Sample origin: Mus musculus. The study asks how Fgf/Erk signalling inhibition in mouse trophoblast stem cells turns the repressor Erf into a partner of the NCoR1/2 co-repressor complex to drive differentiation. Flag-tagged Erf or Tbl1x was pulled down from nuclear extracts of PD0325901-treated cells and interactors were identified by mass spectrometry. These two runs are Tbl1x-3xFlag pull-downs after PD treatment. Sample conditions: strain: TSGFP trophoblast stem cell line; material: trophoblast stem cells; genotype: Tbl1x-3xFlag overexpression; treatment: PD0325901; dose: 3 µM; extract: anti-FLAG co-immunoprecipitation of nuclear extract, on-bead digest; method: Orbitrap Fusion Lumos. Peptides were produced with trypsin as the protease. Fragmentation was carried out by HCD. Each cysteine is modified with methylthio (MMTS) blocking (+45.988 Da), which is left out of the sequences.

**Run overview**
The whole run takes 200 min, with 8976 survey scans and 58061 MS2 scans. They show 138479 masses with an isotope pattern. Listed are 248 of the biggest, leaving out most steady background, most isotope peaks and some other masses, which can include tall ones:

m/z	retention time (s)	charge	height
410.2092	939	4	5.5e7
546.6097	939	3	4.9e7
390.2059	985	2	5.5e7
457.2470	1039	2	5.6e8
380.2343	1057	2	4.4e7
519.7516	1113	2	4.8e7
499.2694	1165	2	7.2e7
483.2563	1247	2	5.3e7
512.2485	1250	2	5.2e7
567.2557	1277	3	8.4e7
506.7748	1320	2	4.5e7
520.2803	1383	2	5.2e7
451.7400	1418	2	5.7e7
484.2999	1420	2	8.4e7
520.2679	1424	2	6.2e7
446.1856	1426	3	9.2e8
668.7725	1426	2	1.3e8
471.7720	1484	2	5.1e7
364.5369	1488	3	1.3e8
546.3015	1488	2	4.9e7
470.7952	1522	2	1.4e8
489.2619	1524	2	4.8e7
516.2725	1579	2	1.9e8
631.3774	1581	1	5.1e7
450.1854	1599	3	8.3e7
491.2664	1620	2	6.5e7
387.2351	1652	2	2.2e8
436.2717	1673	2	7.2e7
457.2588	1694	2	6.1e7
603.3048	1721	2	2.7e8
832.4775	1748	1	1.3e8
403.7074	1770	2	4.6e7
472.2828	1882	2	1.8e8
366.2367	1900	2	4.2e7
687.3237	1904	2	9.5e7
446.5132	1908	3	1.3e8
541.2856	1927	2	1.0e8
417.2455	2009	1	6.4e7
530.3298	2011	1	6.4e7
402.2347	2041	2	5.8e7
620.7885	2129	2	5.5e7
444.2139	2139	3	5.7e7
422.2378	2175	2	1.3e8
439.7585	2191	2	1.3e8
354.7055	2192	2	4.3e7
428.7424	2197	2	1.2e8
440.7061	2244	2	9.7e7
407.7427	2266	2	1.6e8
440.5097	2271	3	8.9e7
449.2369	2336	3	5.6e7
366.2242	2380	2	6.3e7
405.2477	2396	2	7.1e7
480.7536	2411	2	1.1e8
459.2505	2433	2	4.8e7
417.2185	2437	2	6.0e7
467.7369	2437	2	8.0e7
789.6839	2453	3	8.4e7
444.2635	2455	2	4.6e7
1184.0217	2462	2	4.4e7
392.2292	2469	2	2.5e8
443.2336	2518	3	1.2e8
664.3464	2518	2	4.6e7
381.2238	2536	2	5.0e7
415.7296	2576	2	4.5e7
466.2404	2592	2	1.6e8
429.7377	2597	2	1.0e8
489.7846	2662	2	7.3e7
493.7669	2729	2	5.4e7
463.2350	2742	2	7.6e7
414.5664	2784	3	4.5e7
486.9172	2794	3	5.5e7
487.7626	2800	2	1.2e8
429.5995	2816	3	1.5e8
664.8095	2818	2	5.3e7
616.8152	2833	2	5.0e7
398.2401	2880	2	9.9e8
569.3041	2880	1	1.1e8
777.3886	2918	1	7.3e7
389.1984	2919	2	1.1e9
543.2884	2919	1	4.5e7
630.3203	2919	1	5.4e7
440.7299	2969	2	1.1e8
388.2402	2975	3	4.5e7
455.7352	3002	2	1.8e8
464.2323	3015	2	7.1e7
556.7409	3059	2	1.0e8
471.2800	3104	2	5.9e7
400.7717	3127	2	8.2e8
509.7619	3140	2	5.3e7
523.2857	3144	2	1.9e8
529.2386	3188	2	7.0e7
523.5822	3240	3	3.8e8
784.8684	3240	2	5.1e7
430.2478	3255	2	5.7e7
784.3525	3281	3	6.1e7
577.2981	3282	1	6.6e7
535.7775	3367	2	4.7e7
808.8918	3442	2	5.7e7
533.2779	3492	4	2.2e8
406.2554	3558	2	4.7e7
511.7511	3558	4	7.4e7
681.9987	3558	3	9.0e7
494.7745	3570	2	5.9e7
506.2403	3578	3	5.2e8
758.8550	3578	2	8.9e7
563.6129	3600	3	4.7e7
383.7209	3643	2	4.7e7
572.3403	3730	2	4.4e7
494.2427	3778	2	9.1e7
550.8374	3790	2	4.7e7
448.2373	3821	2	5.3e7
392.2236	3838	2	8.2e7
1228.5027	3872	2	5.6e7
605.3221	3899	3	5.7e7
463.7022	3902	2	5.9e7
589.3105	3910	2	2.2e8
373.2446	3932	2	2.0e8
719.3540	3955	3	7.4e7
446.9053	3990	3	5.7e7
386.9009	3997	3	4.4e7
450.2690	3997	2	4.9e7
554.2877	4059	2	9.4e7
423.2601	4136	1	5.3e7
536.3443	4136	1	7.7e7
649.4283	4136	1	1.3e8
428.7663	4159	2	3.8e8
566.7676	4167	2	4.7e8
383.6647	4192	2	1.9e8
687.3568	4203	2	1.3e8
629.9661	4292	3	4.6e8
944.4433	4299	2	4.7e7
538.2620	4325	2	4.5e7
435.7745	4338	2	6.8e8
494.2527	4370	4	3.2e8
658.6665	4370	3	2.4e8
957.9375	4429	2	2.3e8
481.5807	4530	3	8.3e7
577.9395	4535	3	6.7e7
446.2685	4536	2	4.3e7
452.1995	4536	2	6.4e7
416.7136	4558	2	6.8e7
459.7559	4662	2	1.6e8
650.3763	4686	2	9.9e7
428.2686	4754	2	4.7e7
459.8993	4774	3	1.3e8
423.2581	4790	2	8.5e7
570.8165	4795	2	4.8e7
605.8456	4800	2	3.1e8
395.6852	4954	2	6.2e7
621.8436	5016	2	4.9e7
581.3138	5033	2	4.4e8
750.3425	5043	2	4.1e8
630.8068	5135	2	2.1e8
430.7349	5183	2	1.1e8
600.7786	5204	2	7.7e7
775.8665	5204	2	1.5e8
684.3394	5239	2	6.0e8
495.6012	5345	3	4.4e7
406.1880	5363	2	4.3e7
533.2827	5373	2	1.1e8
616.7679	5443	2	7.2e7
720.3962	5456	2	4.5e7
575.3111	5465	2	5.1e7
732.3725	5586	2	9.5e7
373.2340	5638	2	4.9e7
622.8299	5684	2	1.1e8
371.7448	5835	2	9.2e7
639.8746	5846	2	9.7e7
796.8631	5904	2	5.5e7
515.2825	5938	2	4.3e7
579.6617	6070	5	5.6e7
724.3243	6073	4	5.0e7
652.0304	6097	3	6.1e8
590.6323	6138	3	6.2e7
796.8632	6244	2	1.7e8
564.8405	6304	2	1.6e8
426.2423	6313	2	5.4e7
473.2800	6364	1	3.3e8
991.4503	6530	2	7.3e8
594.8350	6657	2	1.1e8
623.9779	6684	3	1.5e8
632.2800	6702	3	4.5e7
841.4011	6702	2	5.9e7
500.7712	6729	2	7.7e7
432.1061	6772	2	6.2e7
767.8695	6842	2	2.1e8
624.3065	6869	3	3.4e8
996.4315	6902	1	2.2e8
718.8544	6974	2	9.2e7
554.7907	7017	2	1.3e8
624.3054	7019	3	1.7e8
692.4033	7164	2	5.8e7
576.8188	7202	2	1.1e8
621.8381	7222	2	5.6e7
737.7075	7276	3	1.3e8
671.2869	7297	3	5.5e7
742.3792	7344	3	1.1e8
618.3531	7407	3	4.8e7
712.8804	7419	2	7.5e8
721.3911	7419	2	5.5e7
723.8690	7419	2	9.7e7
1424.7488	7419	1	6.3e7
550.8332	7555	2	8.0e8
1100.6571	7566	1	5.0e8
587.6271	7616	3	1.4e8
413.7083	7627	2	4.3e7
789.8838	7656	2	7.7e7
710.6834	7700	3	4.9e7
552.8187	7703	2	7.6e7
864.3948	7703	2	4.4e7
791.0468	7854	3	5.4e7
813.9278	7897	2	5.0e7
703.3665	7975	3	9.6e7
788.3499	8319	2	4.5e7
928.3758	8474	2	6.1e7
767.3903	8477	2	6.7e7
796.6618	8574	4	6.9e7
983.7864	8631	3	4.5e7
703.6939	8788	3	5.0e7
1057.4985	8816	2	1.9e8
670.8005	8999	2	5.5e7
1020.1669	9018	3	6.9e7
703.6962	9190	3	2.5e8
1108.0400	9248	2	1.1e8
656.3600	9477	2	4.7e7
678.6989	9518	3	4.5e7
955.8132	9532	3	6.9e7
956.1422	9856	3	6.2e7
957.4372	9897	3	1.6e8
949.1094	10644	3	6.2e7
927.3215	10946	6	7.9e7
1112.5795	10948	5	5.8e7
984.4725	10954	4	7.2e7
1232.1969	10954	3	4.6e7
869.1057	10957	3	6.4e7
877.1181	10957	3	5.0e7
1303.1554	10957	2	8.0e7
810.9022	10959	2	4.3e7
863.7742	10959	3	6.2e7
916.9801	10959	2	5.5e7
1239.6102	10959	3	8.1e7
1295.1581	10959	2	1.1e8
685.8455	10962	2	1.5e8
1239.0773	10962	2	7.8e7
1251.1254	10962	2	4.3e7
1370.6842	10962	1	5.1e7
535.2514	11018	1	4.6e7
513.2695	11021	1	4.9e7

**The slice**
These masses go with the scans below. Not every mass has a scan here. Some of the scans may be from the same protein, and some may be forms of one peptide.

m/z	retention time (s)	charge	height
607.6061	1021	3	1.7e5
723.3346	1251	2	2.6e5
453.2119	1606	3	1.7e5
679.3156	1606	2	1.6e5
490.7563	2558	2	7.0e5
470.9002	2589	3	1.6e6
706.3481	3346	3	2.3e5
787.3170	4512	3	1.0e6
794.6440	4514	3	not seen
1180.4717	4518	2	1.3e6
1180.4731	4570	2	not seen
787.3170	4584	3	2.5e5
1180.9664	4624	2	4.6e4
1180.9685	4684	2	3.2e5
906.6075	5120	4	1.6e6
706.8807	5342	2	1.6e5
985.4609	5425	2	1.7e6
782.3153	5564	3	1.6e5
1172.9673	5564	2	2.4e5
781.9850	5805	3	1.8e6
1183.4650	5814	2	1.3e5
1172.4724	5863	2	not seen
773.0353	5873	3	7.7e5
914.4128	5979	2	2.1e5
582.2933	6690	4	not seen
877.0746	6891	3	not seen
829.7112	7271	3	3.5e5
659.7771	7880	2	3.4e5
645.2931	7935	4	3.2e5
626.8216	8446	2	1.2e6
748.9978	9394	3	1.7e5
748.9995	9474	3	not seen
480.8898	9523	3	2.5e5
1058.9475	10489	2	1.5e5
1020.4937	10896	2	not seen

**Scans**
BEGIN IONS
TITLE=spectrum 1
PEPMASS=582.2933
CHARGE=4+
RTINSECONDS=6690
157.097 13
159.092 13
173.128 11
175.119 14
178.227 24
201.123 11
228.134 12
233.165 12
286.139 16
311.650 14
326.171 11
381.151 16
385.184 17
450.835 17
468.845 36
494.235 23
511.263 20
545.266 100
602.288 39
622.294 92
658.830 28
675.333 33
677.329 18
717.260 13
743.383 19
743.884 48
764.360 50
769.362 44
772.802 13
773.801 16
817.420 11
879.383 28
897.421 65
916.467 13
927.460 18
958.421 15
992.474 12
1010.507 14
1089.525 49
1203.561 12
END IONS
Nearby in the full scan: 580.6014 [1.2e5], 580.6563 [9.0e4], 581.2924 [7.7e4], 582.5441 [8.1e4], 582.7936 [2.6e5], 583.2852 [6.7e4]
Candidate: HQDLQFAGILNPLDSPHHMR, 99%
Labelled peaks: 175.119 -> y1; 228.134 -> internal LN; 311.650 -> b5++; 326.171 -> internal PLD; 381.151 -> b3; 385.184 -> b6++; 494.235 -> b4; 545.266 -> y9++; 602.288 -> y10++; 622.294 -> b5; 658.830 -> y11++; 677.329 -> y5; 743.884 -> y13++; 764.360 -> y6; 769.362 -> b6; 879.383 -> y7; 897.421 -> b8; 992.474 -> y8; 1010.507 -> b9; 1089.525 -> y9; 1203.561 -> y10

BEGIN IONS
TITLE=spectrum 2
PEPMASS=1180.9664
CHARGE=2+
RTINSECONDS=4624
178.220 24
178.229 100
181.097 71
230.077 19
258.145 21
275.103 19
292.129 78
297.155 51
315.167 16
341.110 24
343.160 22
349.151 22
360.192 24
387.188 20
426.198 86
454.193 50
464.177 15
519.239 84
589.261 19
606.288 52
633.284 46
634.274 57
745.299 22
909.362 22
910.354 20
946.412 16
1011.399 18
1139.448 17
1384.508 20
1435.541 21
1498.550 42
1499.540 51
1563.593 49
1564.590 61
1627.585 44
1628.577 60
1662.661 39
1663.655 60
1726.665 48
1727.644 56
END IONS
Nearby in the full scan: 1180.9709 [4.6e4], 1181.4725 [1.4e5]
Candidate: YQGDGIVEDDEETM[Oxidation]EN[Deamidated]NEEK, 35%
Labelled peaks: 230.077 -> internal GDG; 258.145 -> y2-H2O; 275.103 -> b2-NH3; 292.129 -> b2; 343.160 -> internal GDGI; 349.151 -> b3; 387.188 -> y3-H2O; 464.177 -> b4; 519.239 -> y4; 606.288 -> a6; 634.274 -> b6; 745.299 -> y6-H2O; 910.354 -> y7; 1011.399 -> y8; 1384.508 -> y11; 1435.541 -> y12-CH4SO; 1499.540 -> y12; 1628.577 -> y13; 1663.655 -> y14-CH4SO; 1727.644 -> b15

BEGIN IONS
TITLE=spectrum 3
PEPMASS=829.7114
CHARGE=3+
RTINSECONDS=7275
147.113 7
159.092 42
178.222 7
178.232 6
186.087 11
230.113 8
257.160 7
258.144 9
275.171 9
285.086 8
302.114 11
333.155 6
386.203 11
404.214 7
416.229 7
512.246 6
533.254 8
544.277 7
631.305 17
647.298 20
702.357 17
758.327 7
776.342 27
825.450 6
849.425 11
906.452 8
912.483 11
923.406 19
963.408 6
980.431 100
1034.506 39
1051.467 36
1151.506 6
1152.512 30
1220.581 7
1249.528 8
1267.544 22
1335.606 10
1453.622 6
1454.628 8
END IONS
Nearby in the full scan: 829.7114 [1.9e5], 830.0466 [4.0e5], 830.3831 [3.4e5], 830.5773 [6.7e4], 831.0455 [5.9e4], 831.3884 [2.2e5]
Candidate: KWTGTQFGQWDTAGFENEEQK, 99%
Labelled peaks: 147.113 -> y1; 159.092 -> imm(W); 186.087 -> internal GQ; 230.113 -> internal TQ; 257.160 -> y2-H2O; 258.144 -> y2-NH3; 275.171 -> y2; 302.114 -> internal WD; 333.155 -> internal QFG; 386.203 -> y3-H2O; 404.214 -> y3; 416.229 -> b3; 533.254 -> y4; 647.298 -> y5; 702.357 -> b6; 758.327 -> y6-H2O; 776.342 -> y6; 849.425 -> b7; 906.452 -> b8; 923.406 -> y7; 963.408 -> y8-NH3; 980.431 -> y8; 1034.506 -> b9; 1051.467 -> y9; 1152.512 -> y10; 1220.581 -> b10; 1249.528 -> y11-H2O; 1267.544 -> y11; 1335.606 -> b11; 1453.622 -> y12; 1454.628 -> y12 iso1

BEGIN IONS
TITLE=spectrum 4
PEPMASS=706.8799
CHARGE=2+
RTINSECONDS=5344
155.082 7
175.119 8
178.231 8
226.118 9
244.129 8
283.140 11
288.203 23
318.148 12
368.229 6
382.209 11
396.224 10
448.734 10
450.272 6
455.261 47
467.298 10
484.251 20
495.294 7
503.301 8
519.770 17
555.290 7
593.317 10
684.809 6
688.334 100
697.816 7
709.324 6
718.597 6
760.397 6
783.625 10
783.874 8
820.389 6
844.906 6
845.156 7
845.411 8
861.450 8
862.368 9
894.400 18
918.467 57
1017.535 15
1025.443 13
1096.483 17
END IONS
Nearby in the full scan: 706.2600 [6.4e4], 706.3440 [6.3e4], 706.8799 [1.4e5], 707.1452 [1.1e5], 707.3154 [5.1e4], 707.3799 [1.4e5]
Candidate: LGGPAVGTGFTPPNK, 90%
Labelled peaks: 226.118 -> internal GPA; 244.129 -> y2-NH3; 283.140 -> internal GGPA; 368.229 -> a5; 396.224 -> b5; 455.261 -> y4; 467.298 -> a6; 495.294 -> b6; 593.317 -> y12++; 760.397 -> y7; 861.450 -> y8; 918.467 -> y9; 1017.535 -> y10

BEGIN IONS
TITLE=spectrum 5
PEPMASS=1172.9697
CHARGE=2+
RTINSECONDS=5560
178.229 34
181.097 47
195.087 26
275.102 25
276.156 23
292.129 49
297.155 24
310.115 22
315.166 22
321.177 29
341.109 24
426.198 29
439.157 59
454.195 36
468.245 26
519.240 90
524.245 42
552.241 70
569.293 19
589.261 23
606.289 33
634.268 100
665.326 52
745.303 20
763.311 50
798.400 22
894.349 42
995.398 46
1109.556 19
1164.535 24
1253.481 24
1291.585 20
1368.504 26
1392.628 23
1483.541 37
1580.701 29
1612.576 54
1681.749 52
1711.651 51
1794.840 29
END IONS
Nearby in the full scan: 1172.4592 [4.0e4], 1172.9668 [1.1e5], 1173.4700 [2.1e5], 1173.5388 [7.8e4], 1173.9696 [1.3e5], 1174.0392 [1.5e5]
Candidate: YQGDGIVEDDEETMEN[Deamidated]NEEK, 98%
Labelled peaks: 275.102 -> b2-NH3; 276.156 -> y2; 292.129 -> b2; 519.240 -> y4; 634.268 -> y5; 745.303 -> y6-H2O; 763.311 -> y6; 894.349 -> y7; 995.398 -> y8; 1253.481 -> y10; 1368.504 -> y11; 1483.541 -> y12; 1612.576 -> y13; 1711.651 -> b15

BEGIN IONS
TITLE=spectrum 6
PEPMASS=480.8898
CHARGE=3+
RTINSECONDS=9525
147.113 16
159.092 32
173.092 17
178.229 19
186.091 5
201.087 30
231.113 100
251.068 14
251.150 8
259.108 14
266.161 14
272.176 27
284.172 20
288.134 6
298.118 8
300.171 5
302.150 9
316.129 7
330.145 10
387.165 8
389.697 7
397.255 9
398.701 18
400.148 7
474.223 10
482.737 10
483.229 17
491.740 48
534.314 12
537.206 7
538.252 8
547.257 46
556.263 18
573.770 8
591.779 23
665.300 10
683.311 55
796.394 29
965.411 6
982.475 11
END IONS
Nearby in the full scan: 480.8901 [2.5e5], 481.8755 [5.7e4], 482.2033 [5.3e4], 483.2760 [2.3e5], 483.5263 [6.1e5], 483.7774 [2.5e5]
Candidate: [Gln->pyro-Glu]-QFAEWICHLHK, 99%
Labelled peaks: 147.113 -> y1; 159.092 -> imm(W); 173.092 -> internal AE-CO; 201.087 -> internal AE; 231.113 -> a2; 251.150 -> internal HL; 259.108 -> b2; 266.161 -> y2-H2O; 272.176 -> internal WI-CO; 284.172 -> y2; 288.134 -> internal EW-CO; 298.118 -> internal EW-H2O; 300.171 -> internal WI; 302.150 -> a3; 316.129 -> internal EW; 330.145 -> b3; 387.165 -> internal AEW; 397.255 -> y3; 398.701 -> y6++; 400.148 -> internal ICH; 483.229 -> y7-NH3++; 491.740 -> y7++; 534.314 -> y4; 537.206 -> internal CHLH; 547.257 -> y8-H2O++; 556.263 -> y8++; 591.779 -> y9++; 683.311 -> y5; 796.394 -> y6; 982.475 -> y7

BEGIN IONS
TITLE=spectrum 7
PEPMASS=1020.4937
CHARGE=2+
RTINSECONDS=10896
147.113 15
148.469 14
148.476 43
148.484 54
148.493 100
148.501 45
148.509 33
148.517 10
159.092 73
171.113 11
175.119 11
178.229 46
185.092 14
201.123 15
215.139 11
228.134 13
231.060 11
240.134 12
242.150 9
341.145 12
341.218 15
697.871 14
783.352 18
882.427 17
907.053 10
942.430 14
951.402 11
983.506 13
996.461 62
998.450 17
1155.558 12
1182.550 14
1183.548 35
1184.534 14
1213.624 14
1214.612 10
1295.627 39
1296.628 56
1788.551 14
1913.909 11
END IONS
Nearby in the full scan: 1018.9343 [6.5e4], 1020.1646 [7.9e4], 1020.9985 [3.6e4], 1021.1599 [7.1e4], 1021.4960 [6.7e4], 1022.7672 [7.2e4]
Candidate: unidentified

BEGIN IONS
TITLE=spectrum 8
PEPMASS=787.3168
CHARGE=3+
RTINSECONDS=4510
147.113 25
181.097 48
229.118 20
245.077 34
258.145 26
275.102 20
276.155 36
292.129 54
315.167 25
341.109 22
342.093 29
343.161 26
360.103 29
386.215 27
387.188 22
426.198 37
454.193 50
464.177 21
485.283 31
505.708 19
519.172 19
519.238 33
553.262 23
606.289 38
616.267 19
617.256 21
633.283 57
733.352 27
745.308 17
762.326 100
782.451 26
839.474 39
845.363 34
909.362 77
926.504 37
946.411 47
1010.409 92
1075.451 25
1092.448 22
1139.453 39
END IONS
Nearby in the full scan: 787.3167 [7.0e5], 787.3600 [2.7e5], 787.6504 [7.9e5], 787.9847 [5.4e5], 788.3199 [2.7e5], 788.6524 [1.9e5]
Relative to scan 5, the neutral mass is about 15.00 Da heavier. Recurring here: scan 5's b2, y2 and y4. Shifted by that mass: scan 5's y7 to 909.362, y8 to 1010.409.
Candidate: YQGDGIVEDDEETM[Oxidation]ENNEEK, 99%
Labelled peaks: 147.113 -> y1; 229.118 -> internal VE; 245.077 -> internal ED; 258.145 -> y2-H2O; 275.102 -> b2-NH3; 276.155 -> y2; 292.129 -> b2; 342.093 -> internal EDD-H2O; 343.161 -> internal GDGI; 360.103 -> internal EDD; 387.188 -> y3-H2O; 464.177 -> b4; 505.708 -> y8++; 519.238 -> y4; 616.267 -> b6-H2O; 617.256 -> b6-NH3; 633.283 -> y5; 733.352 -> b7; 762.326 -> y6; 845.363 -> b8-NH3; 909.362 -> y7; 946.411 -> y8-CH4SO; 1010.409 -> y8; 1075.451 -> y9-CH4SO; 1092.448 -> b10; 1139.453 -> y9

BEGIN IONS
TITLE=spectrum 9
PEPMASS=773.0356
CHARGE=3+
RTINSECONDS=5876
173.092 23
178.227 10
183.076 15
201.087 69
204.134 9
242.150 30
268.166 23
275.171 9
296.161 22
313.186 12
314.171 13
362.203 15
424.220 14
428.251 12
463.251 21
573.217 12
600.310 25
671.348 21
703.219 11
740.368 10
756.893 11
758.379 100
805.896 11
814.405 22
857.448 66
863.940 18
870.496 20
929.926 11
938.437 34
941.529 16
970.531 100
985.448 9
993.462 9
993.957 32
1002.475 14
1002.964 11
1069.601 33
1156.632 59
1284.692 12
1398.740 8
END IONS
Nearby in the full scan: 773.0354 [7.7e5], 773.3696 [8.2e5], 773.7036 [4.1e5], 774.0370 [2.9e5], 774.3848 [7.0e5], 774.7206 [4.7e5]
Candidate: EAIQCVDNNQSVLVSAHTSAGK, 99%
Labelled peaks: 173.092 -> a2; 183.076 -> b2-H2O; 201.087 -> b2; 204.134 -> y2; 242.150 -> internal IQ; 275.171 -> y3; 296.161 -> b3-H2O; 313.186 -> internal AIQ; 314.171 -> b3; 362.203 -> y4; 424.220 -> b4-H2O; 428.251 -> internal QSVL; 463.251 -> y5; 573.217 -> b5-H2O; 600.310 -> y6; 671.348 -> y7; 740.368 -> y8-H2O; 756.893 -> y15++; 758.379 -> y8; 805.896 -> y16-NH3++; 814.405 -> y16++; 857.448 -> y9; 863.940 -> y17++; 929.926 -> y18-NH3++; 938.437 -> y18++; 970.531 -> y10; 993.462 -> y19-H2O++; 993.957 -> y19-NH3++; 1002.475 -> y19++; 1069.601 -> y11; 1156.632 -> y12; 1284.692 -> y13; 1398.740 -> y14

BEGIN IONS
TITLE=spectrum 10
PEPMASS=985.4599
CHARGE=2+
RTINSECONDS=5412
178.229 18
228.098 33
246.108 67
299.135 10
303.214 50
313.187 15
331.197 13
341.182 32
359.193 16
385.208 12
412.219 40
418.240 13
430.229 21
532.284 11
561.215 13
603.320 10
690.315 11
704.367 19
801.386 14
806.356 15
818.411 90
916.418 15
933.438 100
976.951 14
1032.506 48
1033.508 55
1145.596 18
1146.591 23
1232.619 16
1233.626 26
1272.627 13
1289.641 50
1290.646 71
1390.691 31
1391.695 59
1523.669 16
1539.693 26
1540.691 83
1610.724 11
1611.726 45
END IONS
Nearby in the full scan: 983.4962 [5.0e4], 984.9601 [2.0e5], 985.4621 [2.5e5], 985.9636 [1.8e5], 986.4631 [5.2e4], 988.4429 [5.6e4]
Candidate: unidentified

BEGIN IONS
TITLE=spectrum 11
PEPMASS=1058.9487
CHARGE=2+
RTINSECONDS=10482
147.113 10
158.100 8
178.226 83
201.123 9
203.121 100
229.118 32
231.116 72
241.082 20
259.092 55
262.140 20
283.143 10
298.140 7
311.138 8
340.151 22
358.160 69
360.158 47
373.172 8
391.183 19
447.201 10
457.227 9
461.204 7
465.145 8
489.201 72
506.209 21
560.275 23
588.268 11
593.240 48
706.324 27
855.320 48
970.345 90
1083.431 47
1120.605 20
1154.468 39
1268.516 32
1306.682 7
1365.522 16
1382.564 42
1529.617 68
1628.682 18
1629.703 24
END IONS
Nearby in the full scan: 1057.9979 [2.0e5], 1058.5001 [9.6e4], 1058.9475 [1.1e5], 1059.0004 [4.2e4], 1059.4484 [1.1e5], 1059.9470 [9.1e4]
Candidate: MVEEVFNNAIDCLSDEDK, 99%
Labelled peaks: 147.113 -> y1; 201.123 -> internal LS; 203.121 -> a2; 229.118 -> internal VE; 231.116 -> b2; 241.082 -> internal EE-H2O; 259.092 -> internal EE; 262.140 -> y2; 340.151 -> internal VEE-H2O; 358.160 -> internal VEE; 360.158 -> b3; 373.172 -> y3-H2O; 391.183 -> y3; 447.201 -> internal FNNA; 457.227 -> internal VEEV; 461.204 -> a4; 465.145 -> internal DCLS; 489.201 -> b4; 506.209 -> y4; 560.275 -> a5; 588.268 -> b5; 593.240 -> y5; 706.324 -> y6; 855.320 -> y7; 970.345 -> y8; 1083.431 -> y9; 1154.468 -> y10; 1268.516 -> y11; 1365.522 -> y12-NH3; 1382.564 -> y12; 1529.617 -> y13; 1628.682 -> y14

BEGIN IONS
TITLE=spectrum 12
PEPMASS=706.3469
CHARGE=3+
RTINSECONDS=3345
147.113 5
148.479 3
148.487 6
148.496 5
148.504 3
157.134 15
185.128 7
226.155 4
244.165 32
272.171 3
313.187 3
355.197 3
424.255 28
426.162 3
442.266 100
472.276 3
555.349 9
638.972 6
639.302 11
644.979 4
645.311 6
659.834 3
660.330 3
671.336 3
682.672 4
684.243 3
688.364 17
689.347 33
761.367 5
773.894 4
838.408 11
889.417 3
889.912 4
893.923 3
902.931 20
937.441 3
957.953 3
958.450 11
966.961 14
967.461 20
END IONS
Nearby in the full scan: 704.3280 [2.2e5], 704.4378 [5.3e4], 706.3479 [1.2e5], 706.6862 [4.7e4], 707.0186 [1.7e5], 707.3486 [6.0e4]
Candidate: ALQEEIDRESGKTEASEPK, 99%
Labelled peaks: 147.113 -> y1; 157.134 -> a2; 185.128 -> b2; 226.155 -> y2-H2O; 244.165 -> y2; 313.187 -> b3; 355.197 -> y3-H2O; 644.979 -> y17+++; 645.311 -> y17+++ iso1; 659.834 -> y12++; 660.330 -> y12++ iso1; 682.672 -> y18+++; 761.367 -> y7; 773.894 -> y14++; 838.408 -> y15++; 893.923 -> y16-H2O++; 902.931 -> y16++; 937.441 -> b17++; 957.953 -> y17-H2O++; 958.450 -> y17-NH3++; 966.961 -> y17++; 967.461 -> y17++ iso1

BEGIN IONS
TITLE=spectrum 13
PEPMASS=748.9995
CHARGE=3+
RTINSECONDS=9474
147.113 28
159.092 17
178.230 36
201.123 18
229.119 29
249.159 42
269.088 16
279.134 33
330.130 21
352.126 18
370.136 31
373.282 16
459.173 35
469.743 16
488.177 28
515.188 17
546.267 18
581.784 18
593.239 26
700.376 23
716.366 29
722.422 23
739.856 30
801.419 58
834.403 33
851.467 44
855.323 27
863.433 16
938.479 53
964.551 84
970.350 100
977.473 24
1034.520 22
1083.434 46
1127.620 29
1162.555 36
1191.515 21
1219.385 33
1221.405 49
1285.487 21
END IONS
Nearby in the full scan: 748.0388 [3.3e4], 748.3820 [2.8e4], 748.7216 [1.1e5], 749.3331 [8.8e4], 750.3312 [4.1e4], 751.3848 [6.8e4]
Relative to scan 11, this peptide measures about 128.09 Da heavier. The peaks in common include scan 11's y1, y5, y7, y8 and y9. Shifted by that mass: scan 11's b5 to 716.366 (b6 here).
Candidate: KMVEEVFNNAIDCLSDEDK, 99%
Labelled peaks: 147.113 -> y1; 546.267 -> b9++; 581.784 -> b10++; 593.239 -> y5; 716.366 -> b6; 855.323 -> y7; 863.433 -> b7; 970.350 -> y8; 977.473 -> b8; 1083.434 -> y9; 1162.555 -> b10

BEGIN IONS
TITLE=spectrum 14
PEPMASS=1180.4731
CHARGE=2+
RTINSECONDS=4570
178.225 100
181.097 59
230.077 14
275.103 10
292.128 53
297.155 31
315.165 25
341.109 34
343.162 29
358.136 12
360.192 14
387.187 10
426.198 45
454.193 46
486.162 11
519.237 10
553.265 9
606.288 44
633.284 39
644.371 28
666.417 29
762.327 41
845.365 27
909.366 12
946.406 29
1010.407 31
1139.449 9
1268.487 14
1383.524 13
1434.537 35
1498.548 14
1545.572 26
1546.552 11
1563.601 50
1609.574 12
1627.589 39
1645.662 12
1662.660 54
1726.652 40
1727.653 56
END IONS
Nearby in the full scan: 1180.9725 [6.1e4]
The same neutral mass as scan 8, at another charge. Recurring here: scan 8's b2, y4, y5, y6, y7, y8 and y9.
Candidate: YQGDGIVEDDEETM[Oxidation]ENNEEK, 99%
Labelled peaks: 230.077 -> internal GDG; 275.103 -> b2-NH3; 292.128 -> b2; 343.162 -> internal GDGI; 358.136 -> internal ENN; 387.187 -> y3-H2O; 519.237 -> y4; 633.284 -> y5; 762.327 -> y6; 845.365 -> b8-NH3; 909.366 -> y7; 946.406 -> y8-CH4SO; 1010.407 -> y8; 1139.449 -> y9; 1268.487 -> y10; 1383.524 -> y11; 1434.537 -> b13-NH3; 1498.548 -> y12; 1609.574 -> y13-H2O; 1627.589 -> y13; 1662.660 -> y14-CH4SO; 1726.652 -> y14; 1727.653 -> b15

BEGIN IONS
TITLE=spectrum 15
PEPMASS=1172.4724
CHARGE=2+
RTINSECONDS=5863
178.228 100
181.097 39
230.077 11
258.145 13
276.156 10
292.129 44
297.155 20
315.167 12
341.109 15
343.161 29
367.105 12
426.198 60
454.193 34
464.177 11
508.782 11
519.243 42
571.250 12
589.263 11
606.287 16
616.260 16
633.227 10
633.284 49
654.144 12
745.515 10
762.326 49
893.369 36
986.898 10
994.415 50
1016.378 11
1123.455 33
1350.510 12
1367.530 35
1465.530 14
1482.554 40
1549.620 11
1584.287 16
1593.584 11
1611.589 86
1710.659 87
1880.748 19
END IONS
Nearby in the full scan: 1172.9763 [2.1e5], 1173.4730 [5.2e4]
Compared with scan 5, the neutral mass is about 0.99 Da lighter. Shared peaks include that scan's b2, y2 and y4. Moved by the same mass: scan 5's y5 to 633.284, y6 to 762.326, y7 to 893.369, y8 to 994.415, y11 to 1367.530.
Candidate: YQGDGIVEDDEETMENNEEK, 99%
Labelled peaks: 230.077 -> internal GDG; 258.145 -> y2-H2O; 276.156 -> y2; 292.129 -> b2; 343.161 -> internal GDGI; 464.177 -> b4; 519.243 -> y4; 633.284 -> y5; 762.326 -> y6; 893.369 -> y7; 994.415 -> y8; 1123.455 -> y9; 1367.530 -> y11; 1465.530 -> y12-NH3; 1482.554 -> y12; 1593.584 -> y13-H2O; 1611.589 -> y13; 1710.659 -> y14

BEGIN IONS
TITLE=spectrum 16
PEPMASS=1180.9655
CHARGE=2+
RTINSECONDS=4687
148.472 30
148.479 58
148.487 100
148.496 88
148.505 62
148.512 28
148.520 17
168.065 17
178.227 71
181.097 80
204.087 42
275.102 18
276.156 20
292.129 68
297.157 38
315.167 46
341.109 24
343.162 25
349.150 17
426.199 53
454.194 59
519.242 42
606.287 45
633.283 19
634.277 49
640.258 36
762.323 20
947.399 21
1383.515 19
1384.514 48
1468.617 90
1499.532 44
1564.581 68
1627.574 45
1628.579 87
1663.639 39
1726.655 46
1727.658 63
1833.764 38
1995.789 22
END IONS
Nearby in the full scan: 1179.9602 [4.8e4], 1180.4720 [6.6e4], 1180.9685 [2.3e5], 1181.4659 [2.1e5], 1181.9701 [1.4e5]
Candidate: unknown

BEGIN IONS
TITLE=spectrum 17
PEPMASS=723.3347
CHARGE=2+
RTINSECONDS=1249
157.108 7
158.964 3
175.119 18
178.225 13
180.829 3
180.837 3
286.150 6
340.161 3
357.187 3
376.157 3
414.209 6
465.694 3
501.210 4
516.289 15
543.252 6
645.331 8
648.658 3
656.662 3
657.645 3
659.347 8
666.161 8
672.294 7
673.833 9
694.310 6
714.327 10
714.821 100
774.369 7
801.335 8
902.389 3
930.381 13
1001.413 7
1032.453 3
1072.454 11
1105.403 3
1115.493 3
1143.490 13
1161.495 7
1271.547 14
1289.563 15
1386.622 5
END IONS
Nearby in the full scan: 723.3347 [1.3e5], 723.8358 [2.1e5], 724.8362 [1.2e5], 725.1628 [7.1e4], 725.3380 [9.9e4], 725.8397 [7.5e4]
Candidate: RQEEEEEAAAQR, 99%
Labelled peaks: 157.108 -> y1-H2O; 175.119 -> y1; 286.150 -> y2-NH3; 357.187 -> y3-NH3; 414.209 -> b3; 465.694 -> b7++; 501.210 -> b8++; 516.289 -> y5; 543.252 -> b4; 645.331 -> y6; 672.294 -> b5; 714.327 -> precursor-H2O++; 714.821 -> precursor-NH3++; 774.369 -> y7; 801.335 -> b6; 902.389 -> a7; 930.381 -> b7; 1001.413 -> b8; 1032.453 -> y9; 1072.454 -> b9; 1115.493 -> a10; 1143.490 -> b10; 1161.495 -> y10; 1271.547 -> b11; 1289.563 -> y11

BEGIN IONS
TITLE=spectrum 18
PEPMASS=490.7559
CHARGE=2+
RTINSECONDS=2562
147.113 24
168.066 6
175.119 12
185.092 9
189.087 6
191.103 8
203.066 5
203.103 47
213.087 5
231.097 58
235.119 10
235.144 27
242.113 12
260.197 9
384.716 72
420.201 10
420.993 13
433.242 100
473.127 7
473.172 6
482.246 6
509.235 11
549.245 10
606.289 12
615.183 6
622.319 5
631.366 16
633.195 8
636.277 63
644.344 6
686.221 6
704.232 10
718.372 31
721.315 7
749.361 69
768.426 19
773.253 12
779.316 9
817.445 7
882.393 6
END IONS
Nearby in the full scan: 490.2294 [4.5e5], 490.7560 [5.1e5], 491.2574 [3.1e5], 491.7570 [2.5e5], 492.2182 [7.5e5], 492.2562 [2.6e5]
Candidate: DPHEEILK, 99%
Labelled peaks: 147.113 -> y1; 185.092 -> a2; 213.087 -> b2; 260.197 -> y2; 384.716 -> y6++; 433.242 -> y7++; 482.246 -> precursor-NH3++; 509.235 -> internal HEEI; 606.289 -> internal PHEEI; 631.366 -> y5; 721.315 -> b6; 768.426 -> y6
Likely co-fragmented peptide: TEISEMNR/2 at m/z 490.23, with 175.119 -> y1; 231.097 -> b2; 420.201 -> y3; 549.245 -> y4; 636.277 -> y5; 749.361 -> y6

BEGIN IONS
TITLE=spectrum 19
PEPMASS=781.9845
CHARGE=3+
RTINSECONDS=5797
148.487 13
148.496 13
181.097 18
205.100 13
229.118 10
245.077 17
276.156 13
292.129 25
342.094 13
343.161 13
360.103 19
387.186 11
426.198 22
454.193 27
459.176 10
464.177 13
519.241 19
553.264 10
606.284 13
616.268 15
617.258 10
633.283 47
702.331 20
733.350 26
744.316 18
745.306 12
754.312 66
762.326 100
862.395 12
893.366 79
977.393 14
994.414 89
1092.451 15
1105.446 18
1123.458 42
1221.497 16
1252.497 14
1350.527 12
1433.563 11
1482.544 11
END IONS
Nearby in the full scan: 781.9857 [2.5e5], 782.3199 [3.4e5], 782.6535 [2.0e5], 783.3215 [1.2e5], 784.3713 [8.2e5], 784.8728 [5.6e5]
Same neutral mass as scan 15, at another charge. The peaks in common include that scan's y2, y4, y5, y6, y7, y8, y9 and y12.
Candidate: YQGDGIVEDDEETMENNEEK, 99%
Labelled peaks: 229.118 -> internal VE; 245.077 -> internal ED; 276.156 -> y2; 292.129 -> b2; 342.094 -> internal EDD-H2O; 343.161 -> internal GDGI; 360.103 -> internal EDD; 387.186 -> y3-H2O; 464.177 -> b4; 519.241 -> y4; 616.268 -> b6-H2O; 617.258 -> b6-NH3; 633.283 -> y5; 733.350 -> b7; 744.316 -> y6-H2O; 745.306 -> y6-NH3; 762.326 -> y6; 862.395 -> b8; 893.366 -> y7; 977.393 -> y8-NH3; 994.414 -> y8; 1092.451 -> b10; 1105.446 -> y9-H2O; 1123.458 -> y9; 1221.497 -> b11; 1252.497 -> y10; 1350.527 -> b12; 1433.563 -> b13-H2O; 1482.544 -> y12

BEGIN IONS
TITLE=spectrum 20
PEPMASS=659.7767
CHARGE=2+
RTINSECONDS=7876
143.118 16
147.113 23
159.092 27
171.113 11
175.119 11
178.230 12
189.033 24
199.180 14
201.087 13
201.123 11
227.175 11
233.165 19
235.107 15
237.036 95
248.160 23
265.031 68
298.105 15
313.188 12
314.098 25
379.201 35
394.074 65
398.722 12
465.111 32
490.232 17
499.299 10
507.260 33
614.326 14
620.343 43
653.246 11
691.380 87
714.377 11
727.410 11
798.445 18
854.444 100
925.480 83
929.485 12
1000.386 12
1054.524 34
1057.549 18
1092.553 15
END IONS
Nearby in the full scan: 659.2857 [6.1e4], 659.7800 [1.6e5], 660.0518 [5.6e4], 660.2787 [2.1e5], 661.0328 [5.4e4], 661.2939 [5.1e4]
Candidate: DCEAYALQMTK, 99%
Labelled peaks: 147.113 -> y1; 201.087 -> internal EA; 235.107 -> internal AY; 237.036 -> a2; 248.160 -> y2; 265.031 -> b2; 313.188 -> internal ALQ; 379.201 -> y3; 394.074 -> b3; 465.111 -> b4; 490.232 -> y4-NH3; 507.260 -> y4; 620.343 -> y5; 691.380 -> y6; 854.444 -> y7; 925.480 -> y8; 1054.524 -> y9
Likely co-fragmented peptide: LLYMAIDGVAPR/2 at m/z 659.86, with 175.119 -> y1; 227.175 -> b2; 499.299 -> y5; 614.326 -> y6; 727.410 -> y7; 798.445 -> y8; 929.485 -> y9; 1092.553 -> y10

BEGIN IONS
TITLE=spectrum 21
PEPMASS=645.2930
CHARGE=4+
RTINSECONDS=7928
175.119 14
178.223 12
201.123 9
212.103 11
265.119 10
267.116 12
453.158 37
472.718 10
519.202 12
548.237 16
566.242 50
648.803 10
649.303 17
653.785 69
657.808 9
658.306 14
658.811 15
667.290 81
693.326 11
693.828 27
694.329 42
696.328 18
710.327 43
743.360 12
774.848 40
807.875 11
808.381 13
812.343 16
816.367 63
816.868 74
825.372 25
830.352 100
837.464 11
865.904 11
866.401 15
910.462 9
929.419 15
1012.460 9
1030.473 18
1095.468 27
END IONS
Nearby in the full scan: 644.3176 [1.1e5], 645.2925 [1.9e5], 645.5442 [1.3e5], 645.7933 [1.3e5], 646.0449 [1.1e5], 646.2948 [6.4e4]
Candidate: MYSHPLHNDPNLETVYTLCER, 99%
Labelled peaks: 175.119 -> y1; 201.123 -> internal TV; 212.103 -> internal PN; 265.119 -> internal YT; 267.116 -> a2; 453.158 -> y3; 519.202 -> b4; 548.237 -> b9++; 566.242 -> y4; 653.785 -> b11++; 667.290 -> y5; 693.828 -> y11++; 694.329 -> y11++ iso1; 710.327 -> b12++; 774.848 -> b13++; 812.343 -> y6-H2O; 816.367 -> y20+++; 825.372 -> b14++; 830.352 -> y6; 865.904 -> b15-H2O++; 866.401 -> b7; 929.419 -> y7; 1012.460 -> y8-H2O; 1030.473 -> y8; 1095.468 -> b9

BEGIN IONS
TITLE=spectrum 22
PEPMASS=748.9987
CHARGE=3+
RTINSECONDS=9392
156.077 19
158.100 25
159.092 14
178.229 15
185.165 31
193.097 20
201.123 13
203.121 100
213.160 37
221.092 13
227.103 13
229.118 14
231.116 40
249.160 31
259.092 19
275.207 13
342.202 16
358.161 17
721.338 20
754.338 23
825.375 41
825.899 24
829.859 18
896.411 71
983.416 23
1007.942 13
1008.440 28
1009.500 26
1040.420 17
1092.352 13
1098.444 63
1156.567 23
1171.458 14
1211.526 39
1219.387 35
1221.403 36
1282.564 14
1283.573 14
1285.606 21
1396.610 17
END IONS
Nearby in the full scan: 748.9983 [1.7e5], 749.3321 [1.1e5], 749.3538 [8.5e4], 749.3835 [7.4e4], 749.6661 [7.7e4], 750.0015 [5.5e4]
Against scan 11, this peptide measures about 128.09 Da heavier. Recurring here: scan 11's b2. Moved by the same mass: that scan's y1 to 275.207 (y2 here), y5 to 721.338 (y6 here), y7 to 983.416 (y8 here), y8 to 1098.444 (y9 here), y9 to 1211.526 (y10 here).
Candidate: MVEEVFNNAIDCLSDEDKK, 90%
Labelled peaks: 203.121 -> a2; 231.116 -> b2; 275.207 -> y2; 358.161 -> internal VEE; 721.338 -> y6; 983.416 -> y8; 1007.942 -> y17++; 1008.440 -> y17++ iso1; 1098.444 -> y9; 1211.526 -> y10; 1282.564 -> y11; 1283.573 -> y11 iso1; 1396.610 -> y12

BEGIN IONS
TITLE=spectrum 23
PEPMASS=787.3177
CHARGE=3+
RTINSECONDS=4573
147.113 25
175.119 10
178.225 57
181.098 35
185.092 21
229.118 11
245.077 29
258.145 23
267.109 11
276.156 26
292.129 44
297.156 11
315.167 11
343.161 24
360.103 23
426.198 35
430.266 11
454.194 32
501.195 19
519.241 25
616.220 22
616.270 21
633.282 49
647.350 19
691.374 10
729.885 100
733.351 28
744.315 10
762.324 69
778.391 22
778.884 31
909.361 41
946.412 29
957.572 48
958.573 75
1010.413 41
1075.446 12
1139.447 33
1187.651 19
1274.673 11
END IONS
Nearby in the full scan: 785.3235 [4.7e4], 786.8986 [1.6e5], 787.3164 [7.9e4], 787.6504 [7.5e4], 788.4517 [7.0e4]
Same neutral mass as scan 14, in a different charge state and at about the same time. The peaks in common include that scan's b2, y4, y5, y6, y7, y8 and y9.
Candidate: YQGDGIVEDDEETM[Oxidation]ENNEEK, 99%
Labelled peaks: 147.113 -> y1; 258.145 -> y2-H2O; 276.156 -> y2; 292.129 -> b2; 343.161 -> internal GDGI; 360.103 -> internal EDD; 519.241 -> y4; 616.270 -> b6-H2O; 633.282 -> y5; 733.351 -> b7; 744.315 -> y6-H2O; 762.324 -> y6; 909.361 -> y7; 946.412 -> y8-CH4SO; 1010.413 -> y8; 1075.446 -> y9-CH4SO; 1139.447 -> y9

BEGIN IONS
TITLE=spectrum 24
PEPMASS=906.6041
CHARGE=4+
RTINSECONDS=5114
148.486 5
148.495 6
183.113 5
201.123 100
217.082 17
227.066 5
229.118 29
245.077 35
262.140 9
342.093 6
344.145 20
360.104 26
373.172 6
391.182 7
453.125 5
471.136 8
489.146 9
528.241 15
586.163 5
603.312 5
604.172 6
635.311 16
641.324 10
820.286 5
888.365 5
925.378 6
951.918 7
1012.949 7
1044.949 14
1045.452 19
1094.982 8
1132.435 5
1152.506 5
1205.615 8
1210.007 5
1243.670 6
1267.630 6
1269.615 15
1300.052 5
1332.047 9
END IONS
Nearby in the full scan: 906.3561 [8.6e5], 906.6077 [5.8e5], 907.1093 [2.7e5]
Candidate: none found
Part of the spectrum fits: DLDEDEDEDEDDVGEHEDDHPGM[Oxidation]EVVLHEDK/4 at m/z 906.36, with 229.118 -> b2; 262.140 -> y2; 344.145 -> b3; 391.182 -> y3; 528.241 -> y4; 641.324 -> y5; 1269.615 -> y11

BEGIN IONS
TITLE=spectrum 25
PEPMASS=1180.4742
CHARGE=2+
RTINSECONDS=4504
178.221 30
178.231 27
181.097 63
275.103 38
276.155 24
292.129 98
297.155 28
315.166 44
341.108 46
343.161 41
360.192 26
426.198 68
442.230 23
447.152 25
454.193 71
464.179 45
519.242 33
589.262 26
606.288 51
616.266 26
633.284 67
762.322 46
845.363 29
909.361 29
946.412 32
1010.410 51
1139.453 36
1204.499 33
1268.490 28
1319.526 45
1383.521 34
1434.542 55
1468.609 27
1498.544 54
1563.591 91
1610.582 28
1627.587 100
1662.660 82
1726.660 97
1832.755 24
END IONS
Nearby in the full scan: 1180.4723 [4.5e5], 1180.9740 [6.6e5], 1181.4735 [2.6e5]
Same precursor as scan 14. Recurring here: scan 14's y7, y8, y9, y10, y11, y12, y13 and y14.
Candidate: YQGDGIVEDDEETM[Oxidation]ENNEEK, 99%
Labelled peaks: 275.103 -> b2-NH3; 276.155 -> y2; 292.129 -> b2; 343.161 -> internal GDGI; 447.152 -> b4-NH3; 464.179 -> b4; 519.242 -> y4; 616.266 -> b6-H2O; 633.284 -> y5; 762.322 -> y6; 845.363 -> b8-NH3; 909.361 -> y7; 946.412 -> y8-CH4SO; 1010.410 -> y8; 1139.453 -> y9; 1204.499 -> y10-CH4SO; 1268.490 -> y10; 1319.526 -> y11-CH4SO; 1383.521 -> y11; 1434.542 -> b13-NH3; 1498.544 -> y12; 1563.591 -> y13-CH4SO; 1627.587 -> y13; 1662.660 -> y14-CH4SO; 1726.660 -> y14; 1832.755 -> y16-CH4SO

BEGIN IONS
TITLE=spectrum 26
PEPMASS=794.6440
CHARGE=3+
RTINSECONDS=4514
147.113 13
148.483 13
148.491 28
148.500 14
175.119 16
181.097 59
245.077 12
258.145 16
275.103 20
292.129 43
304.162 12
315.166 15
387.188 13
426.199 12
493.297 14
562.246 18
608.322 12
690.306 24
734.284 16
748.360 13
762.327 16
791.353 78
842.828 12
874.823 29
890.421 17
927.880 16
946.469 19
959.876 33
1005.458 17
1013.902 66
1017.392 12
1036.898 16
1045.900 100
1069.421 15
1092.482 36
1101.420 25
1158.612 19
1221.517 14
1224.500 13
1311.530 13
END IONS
Candidate: YQGDGIVEDDEETM[Oxidation]ENNEEK, carrying a sodium ion in place of a proton (+21.982 Da) at an undetermined site, 40%
Labelled peaks: 147.113 -> y1; 258.145 -> y2-H2O; 275.103 -> b2-NH3; 292.129 -> b2; 387.188 -> y3-H2O; 762.327 -> y6; 842.828 -> y14-CH4SO++; 874.823 -> y14++; 927.880 -> y16-CH4SO++; 959.876 -> y16++; 1013.902 -> y18-CH4SO++; 1017.392 -> y17++; 1036.898 -> y18-H2O++; 1045.900 -> y18++; 1101.420 -> y19-NH3++

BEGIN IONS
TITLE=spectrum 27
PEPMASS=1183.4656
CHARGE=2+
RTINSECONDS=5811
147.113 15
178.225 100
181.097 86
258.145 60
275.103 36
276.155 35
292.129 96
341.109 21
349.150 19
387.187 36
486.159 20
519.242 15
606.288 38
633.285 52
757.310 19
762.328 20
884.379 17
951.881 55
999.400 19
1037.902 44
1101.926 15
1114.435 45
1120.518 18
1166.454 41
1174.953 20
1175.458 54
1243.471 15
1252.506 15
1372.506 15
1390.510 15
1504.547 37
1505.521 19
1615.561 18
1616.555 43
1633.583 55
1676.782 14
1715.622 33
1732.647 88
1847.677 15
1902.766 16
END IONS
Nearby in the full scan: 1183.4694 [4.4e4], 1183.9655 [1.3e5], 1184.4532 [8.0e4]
Relative to scan 19, this peptide measures about 21.98 Da heavier. Shared peaks include scan 19's b2, y2, y4, y5, y6 and y10. Shifted by that mass: that scan's b10 to 1114.435, b11 to 1243.471, b12 to 1372.506, y12 to 1504.547.
Candidate: YQGDGIVEDDEETMENNEEK and a sodium ion in place of a proton (+21.982 Da), position not fixed by the fragments, 90%
Labelled peaks: 147.113 -> y1; 258.145 -> y2-H2O; 275.103 -> b2-NH3; 276.155 -> y2; 292.129 -> b2; 349.150 -> b3; 387.187 -> y3-H2O; 519.242 -> y4; 633.285 -> y5; 762.328 -> y6; 951.881 -> y16++; 1037.902 -> y18++; 1101.926 -> y19++; 1114.435 -> b10; 1174.953 -> precursor-NH3++; 1175.458 -> precursor-NH3++ iso1; 1243.471 -> b11; 1252.506 -> y10; 1372.506 -> b12; 1504.547 -> y12; 1615.561 -> y13-H2O; 1616.555 -> y13-NH3; 1633.583 -> y13; 1715.622 -> b15-H2O; 1732.647 -> y14; 1847.677 -> b16; 1902.766 -> y16

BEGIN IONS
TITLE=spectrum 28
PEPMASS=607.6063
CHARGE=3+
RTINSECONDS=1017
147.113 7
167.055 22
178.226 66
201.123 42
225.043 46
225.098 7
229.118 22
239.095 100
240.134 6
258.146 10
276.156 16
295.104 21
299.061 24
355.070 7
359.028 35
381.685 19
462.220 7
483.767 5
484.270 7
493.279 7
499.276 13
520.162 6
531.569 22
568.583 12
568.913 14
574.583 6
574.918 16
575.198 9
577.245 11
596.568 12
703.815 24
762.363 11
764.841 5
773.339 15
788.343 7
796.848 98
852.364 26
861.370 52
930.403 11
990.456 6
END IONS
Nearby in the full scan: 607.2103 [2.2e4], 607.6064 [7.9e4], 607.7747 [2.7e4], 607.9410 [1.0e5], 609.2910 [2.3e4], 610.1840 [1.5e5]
Candidate: VEGEKEEEEGKDGEEK, 99%
Labelled peaks: 147.113 -> y1; 201.123 -> a2; 229.118 -> b2; 258.146 -> a3; 276.156 -> y2; 381.685 -> y7++; 462.220 -> y4; 531.569 -> y14+++; 574.583 -> y15+++; 577.245 -> y5; 703.815 -> y12++; 762.363 -> y7; 788.343 -> y14-NH3++; 796.848 -> y14++; 852.364 -> y15-H2O++; 861.370 -> y15++; 930.403 -> b8

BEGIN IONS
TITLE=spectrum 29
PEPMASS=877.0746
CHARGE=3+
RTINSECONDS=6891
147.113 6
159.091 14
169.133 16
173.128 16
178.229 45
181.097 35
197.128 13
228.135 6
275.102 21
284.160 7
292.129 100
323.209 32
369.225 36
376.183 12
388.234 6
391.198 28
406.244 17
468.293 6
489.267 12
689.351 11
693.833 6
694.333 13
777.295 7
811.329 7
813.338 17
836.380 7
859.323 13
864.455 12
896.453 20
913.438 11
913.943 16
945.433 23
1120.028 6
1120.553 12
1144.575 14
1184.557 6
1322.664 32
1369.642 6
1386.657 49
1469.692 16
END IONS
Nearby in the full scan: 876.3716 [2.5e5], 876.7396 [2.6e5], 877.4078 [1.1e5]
Candidate: none found

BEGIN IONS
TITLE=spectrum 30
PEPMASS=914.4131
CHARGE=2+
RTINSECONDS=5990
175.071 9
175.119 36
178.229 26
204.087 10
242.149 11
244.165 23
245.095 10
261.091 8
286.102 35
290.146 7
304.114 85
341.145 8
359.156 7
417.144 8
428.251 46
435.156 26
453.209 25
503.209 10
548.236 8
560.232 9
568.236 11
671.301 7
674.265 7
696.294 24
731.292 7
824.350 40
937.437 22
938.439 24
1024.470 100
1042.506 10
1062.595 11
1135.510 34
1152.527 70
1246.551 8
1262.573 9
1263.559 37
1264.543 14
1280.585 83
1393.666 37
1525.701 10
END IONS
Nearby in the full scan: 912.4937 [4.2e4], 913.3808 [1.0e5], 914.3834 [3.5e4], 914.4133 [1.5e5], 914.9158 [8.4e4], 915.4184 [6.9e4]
Candidate: SSEMLQQSLQQDYDR, 99%
Labelled peaks: 175.071 -> b2; 175.119 -> y1; 242.149 -> internal LQ; 261.091 -> internal EM; 286.102 -> b3-H2O; 290.146 -> y2; 304.114 -> b3; 417.144 -> b4-H2O; 435.156 -> b4; 453.209 -> y3; 548.236 -> b5; 568.236 -> y4; 696.294 -> y5; 824.350 -> y6; 937.437 -> y7; 938.439 -> y7 iso1; 1024.470 -> y8; 1135.510 -> y9-NH3; 1152.527 -> y9; 1262.573 -> y10-H2O; 1263.559 -> y10-NH3; 1280.585 -> y10; 1393.666 -> y11

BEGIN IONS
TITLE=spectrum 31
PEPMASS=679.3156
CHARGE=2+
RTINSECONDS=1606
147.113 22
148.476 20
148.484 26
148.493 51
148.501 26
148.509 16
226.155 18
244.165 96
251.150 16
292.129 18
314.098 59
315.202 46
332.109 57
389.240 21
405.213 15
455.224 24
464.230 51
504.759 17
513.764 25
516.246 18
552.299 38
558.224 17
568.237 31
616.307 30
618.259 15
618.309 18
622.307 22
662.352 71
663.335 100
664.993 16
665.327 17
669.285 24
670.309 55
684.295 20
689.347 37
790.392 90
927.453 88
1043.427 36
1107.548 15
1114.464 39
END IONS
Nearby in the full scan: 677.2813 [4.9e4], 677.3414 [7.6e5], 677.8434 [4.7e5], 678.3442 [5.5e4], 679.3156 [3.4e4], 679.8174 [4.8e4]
Candidate: DSEVHTASTDAPK, 99%
Labelled peaks: 147.113 -> y1; 226.155 -> y2-H2O; 244.165 -> y2; 314.098 -> b3-H2O; 315.202 -> y3; 332.109 -> b3; 455.224 -> y9-H2O++; 464.230 -> y9++; 504.759 -> y10-H2O++; 513.764 -> y10++; 568.237 -> b5; 618.309 -> y6; 669.285 -> b6; 670.309 -> precursor-H2O++; 689.347 -> y7; 790.392 -> y8; 927.453 -> y9; 1043.427 -> b10; 1114.464 -> b11

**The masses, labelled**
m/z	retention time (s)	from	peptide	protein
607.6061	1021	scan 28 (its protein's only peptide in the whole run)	VEGEKEEEEGKDGEEK	Gzf1 (rests on one peptide)
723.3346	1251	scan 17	RQEEEEEAAAQR	Spout1
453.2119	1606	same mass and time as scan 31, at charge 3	DSEVHTASTDAPK	Znf516
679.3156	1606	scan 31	DSEVHTASTDAPK	Znf516
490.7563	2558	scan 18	DPHEEILK	Cetn3
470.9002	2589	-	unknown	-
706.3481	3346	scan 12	ALQEEIDRESGKTEASEPK	Knop1
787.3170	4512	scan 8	YQGDGIVEDDEETM[Oxidation]ENNEEK	Bclaf1
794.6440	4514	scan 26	YQGDGIVEDDEETM[Oxidation]ENNEEK with a sodium ion in place of a proton (+21.982 Da) (unlocalised) (only a guess)	Bclaf1, if the peptide is right
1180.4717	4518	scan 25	YQGDGIVEDDEETM[Oxidation]ENNEEK	Bclaf1
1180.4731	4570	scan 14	YQGDGIVEDDEETM[Oxidation]ENNEEK	Bclaf1
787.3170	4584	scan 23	YQGDGIVEDDEETM[Oxidation]ENNEEK	Bclaf1
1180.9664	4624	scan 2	YQGDGIVEDDEETM[Oxidation]EN[Deamidated]NEEK (only a guess)	Bclaf1, if the peptide is right
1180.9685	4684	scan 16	unknown	-
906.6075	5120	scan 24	unknown	-
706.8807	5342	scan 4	LGGPAVGTGFTPPNK	Znf516
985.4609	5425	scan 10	unknown	-
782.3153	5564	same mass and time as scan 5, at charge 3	YQGDGIVEDDEETMEN[Deamidated]NEEK	Bclaf1
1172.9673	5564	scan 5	YQGDGIVEDDEETMEN[Deamidated]NEEK	Bclaf1
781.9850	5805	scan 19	YQGDGIVEDDEETMENNEEK	Bclaf1
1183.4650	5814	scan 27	YQGDGIVEDDEETMENNEEK plus a sodium ion in place of a proton (+21.982 Da), site not determined	Bclaf1
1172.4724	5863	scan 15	YQGDGIVEDDEETMENNEEK	Bclaf1
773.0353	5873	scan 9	EAIQCVDNNQSVLVSAHTSAGK	Mtrex
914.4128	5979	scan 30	SSEMLQQSLQQDYDR	Knop1
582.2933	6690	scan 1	HQDLQFAGILNPLDSPHHMR	Spout1
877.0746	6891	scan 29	unknown	-
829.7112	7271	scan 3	KWTGTQFGQWDTAGFENEEQK	Knop1
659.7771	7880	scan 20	DCEAYALQMTK	Mtrex
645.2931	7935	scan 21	MYSHPLHNDPNLETVYTLCER	Mtrex
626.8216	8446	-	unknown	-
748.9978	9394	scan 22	MVEEVFNNAIDCLSDEDKK	Mtrex
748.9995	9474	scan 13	KMVEEVFNNAIDCLSDEDK	Mtrex
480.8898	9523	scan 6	[Gln->pyro-Glu]-QFAEWICHLHK	Mtrex
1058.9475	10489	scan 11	MVEEVFNNAIDCLSDEDK	Mtrex
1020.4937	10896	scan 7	unknown	-

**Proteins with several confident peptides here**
- Scans 1 and 17: 2 peptides of 28S rRNA (uridine-N(3))-methyltransferase (Spout1, Q3UHX9). These scans cover residues 56-67 and 164-183 of its 385 residues.
- Scans 3, 12 and 30: 3 peptides of Lysine-rich nucleolar protein 1 (Knop1, Q9Z2Q2). These scans cover residues 338-356, 373-393 and 428-442 of its 478 residues.
- Scans 4 and 31: 2 peptides of Zinc finger protein 516 (Znf516, Q7TSH3). These scans cover residues 946-960 and 1125-1137 of its 1157 residues.
- Scans 6, 9, 11, 13, 20, 21 and 22: 7 peptides of Exosome RNA helicase MTR4 (Mtrex, Q9CZU3). These scans cover residues 144-165, 289-299, 396-406, 416-435 and 802-822 of its 1040 residues.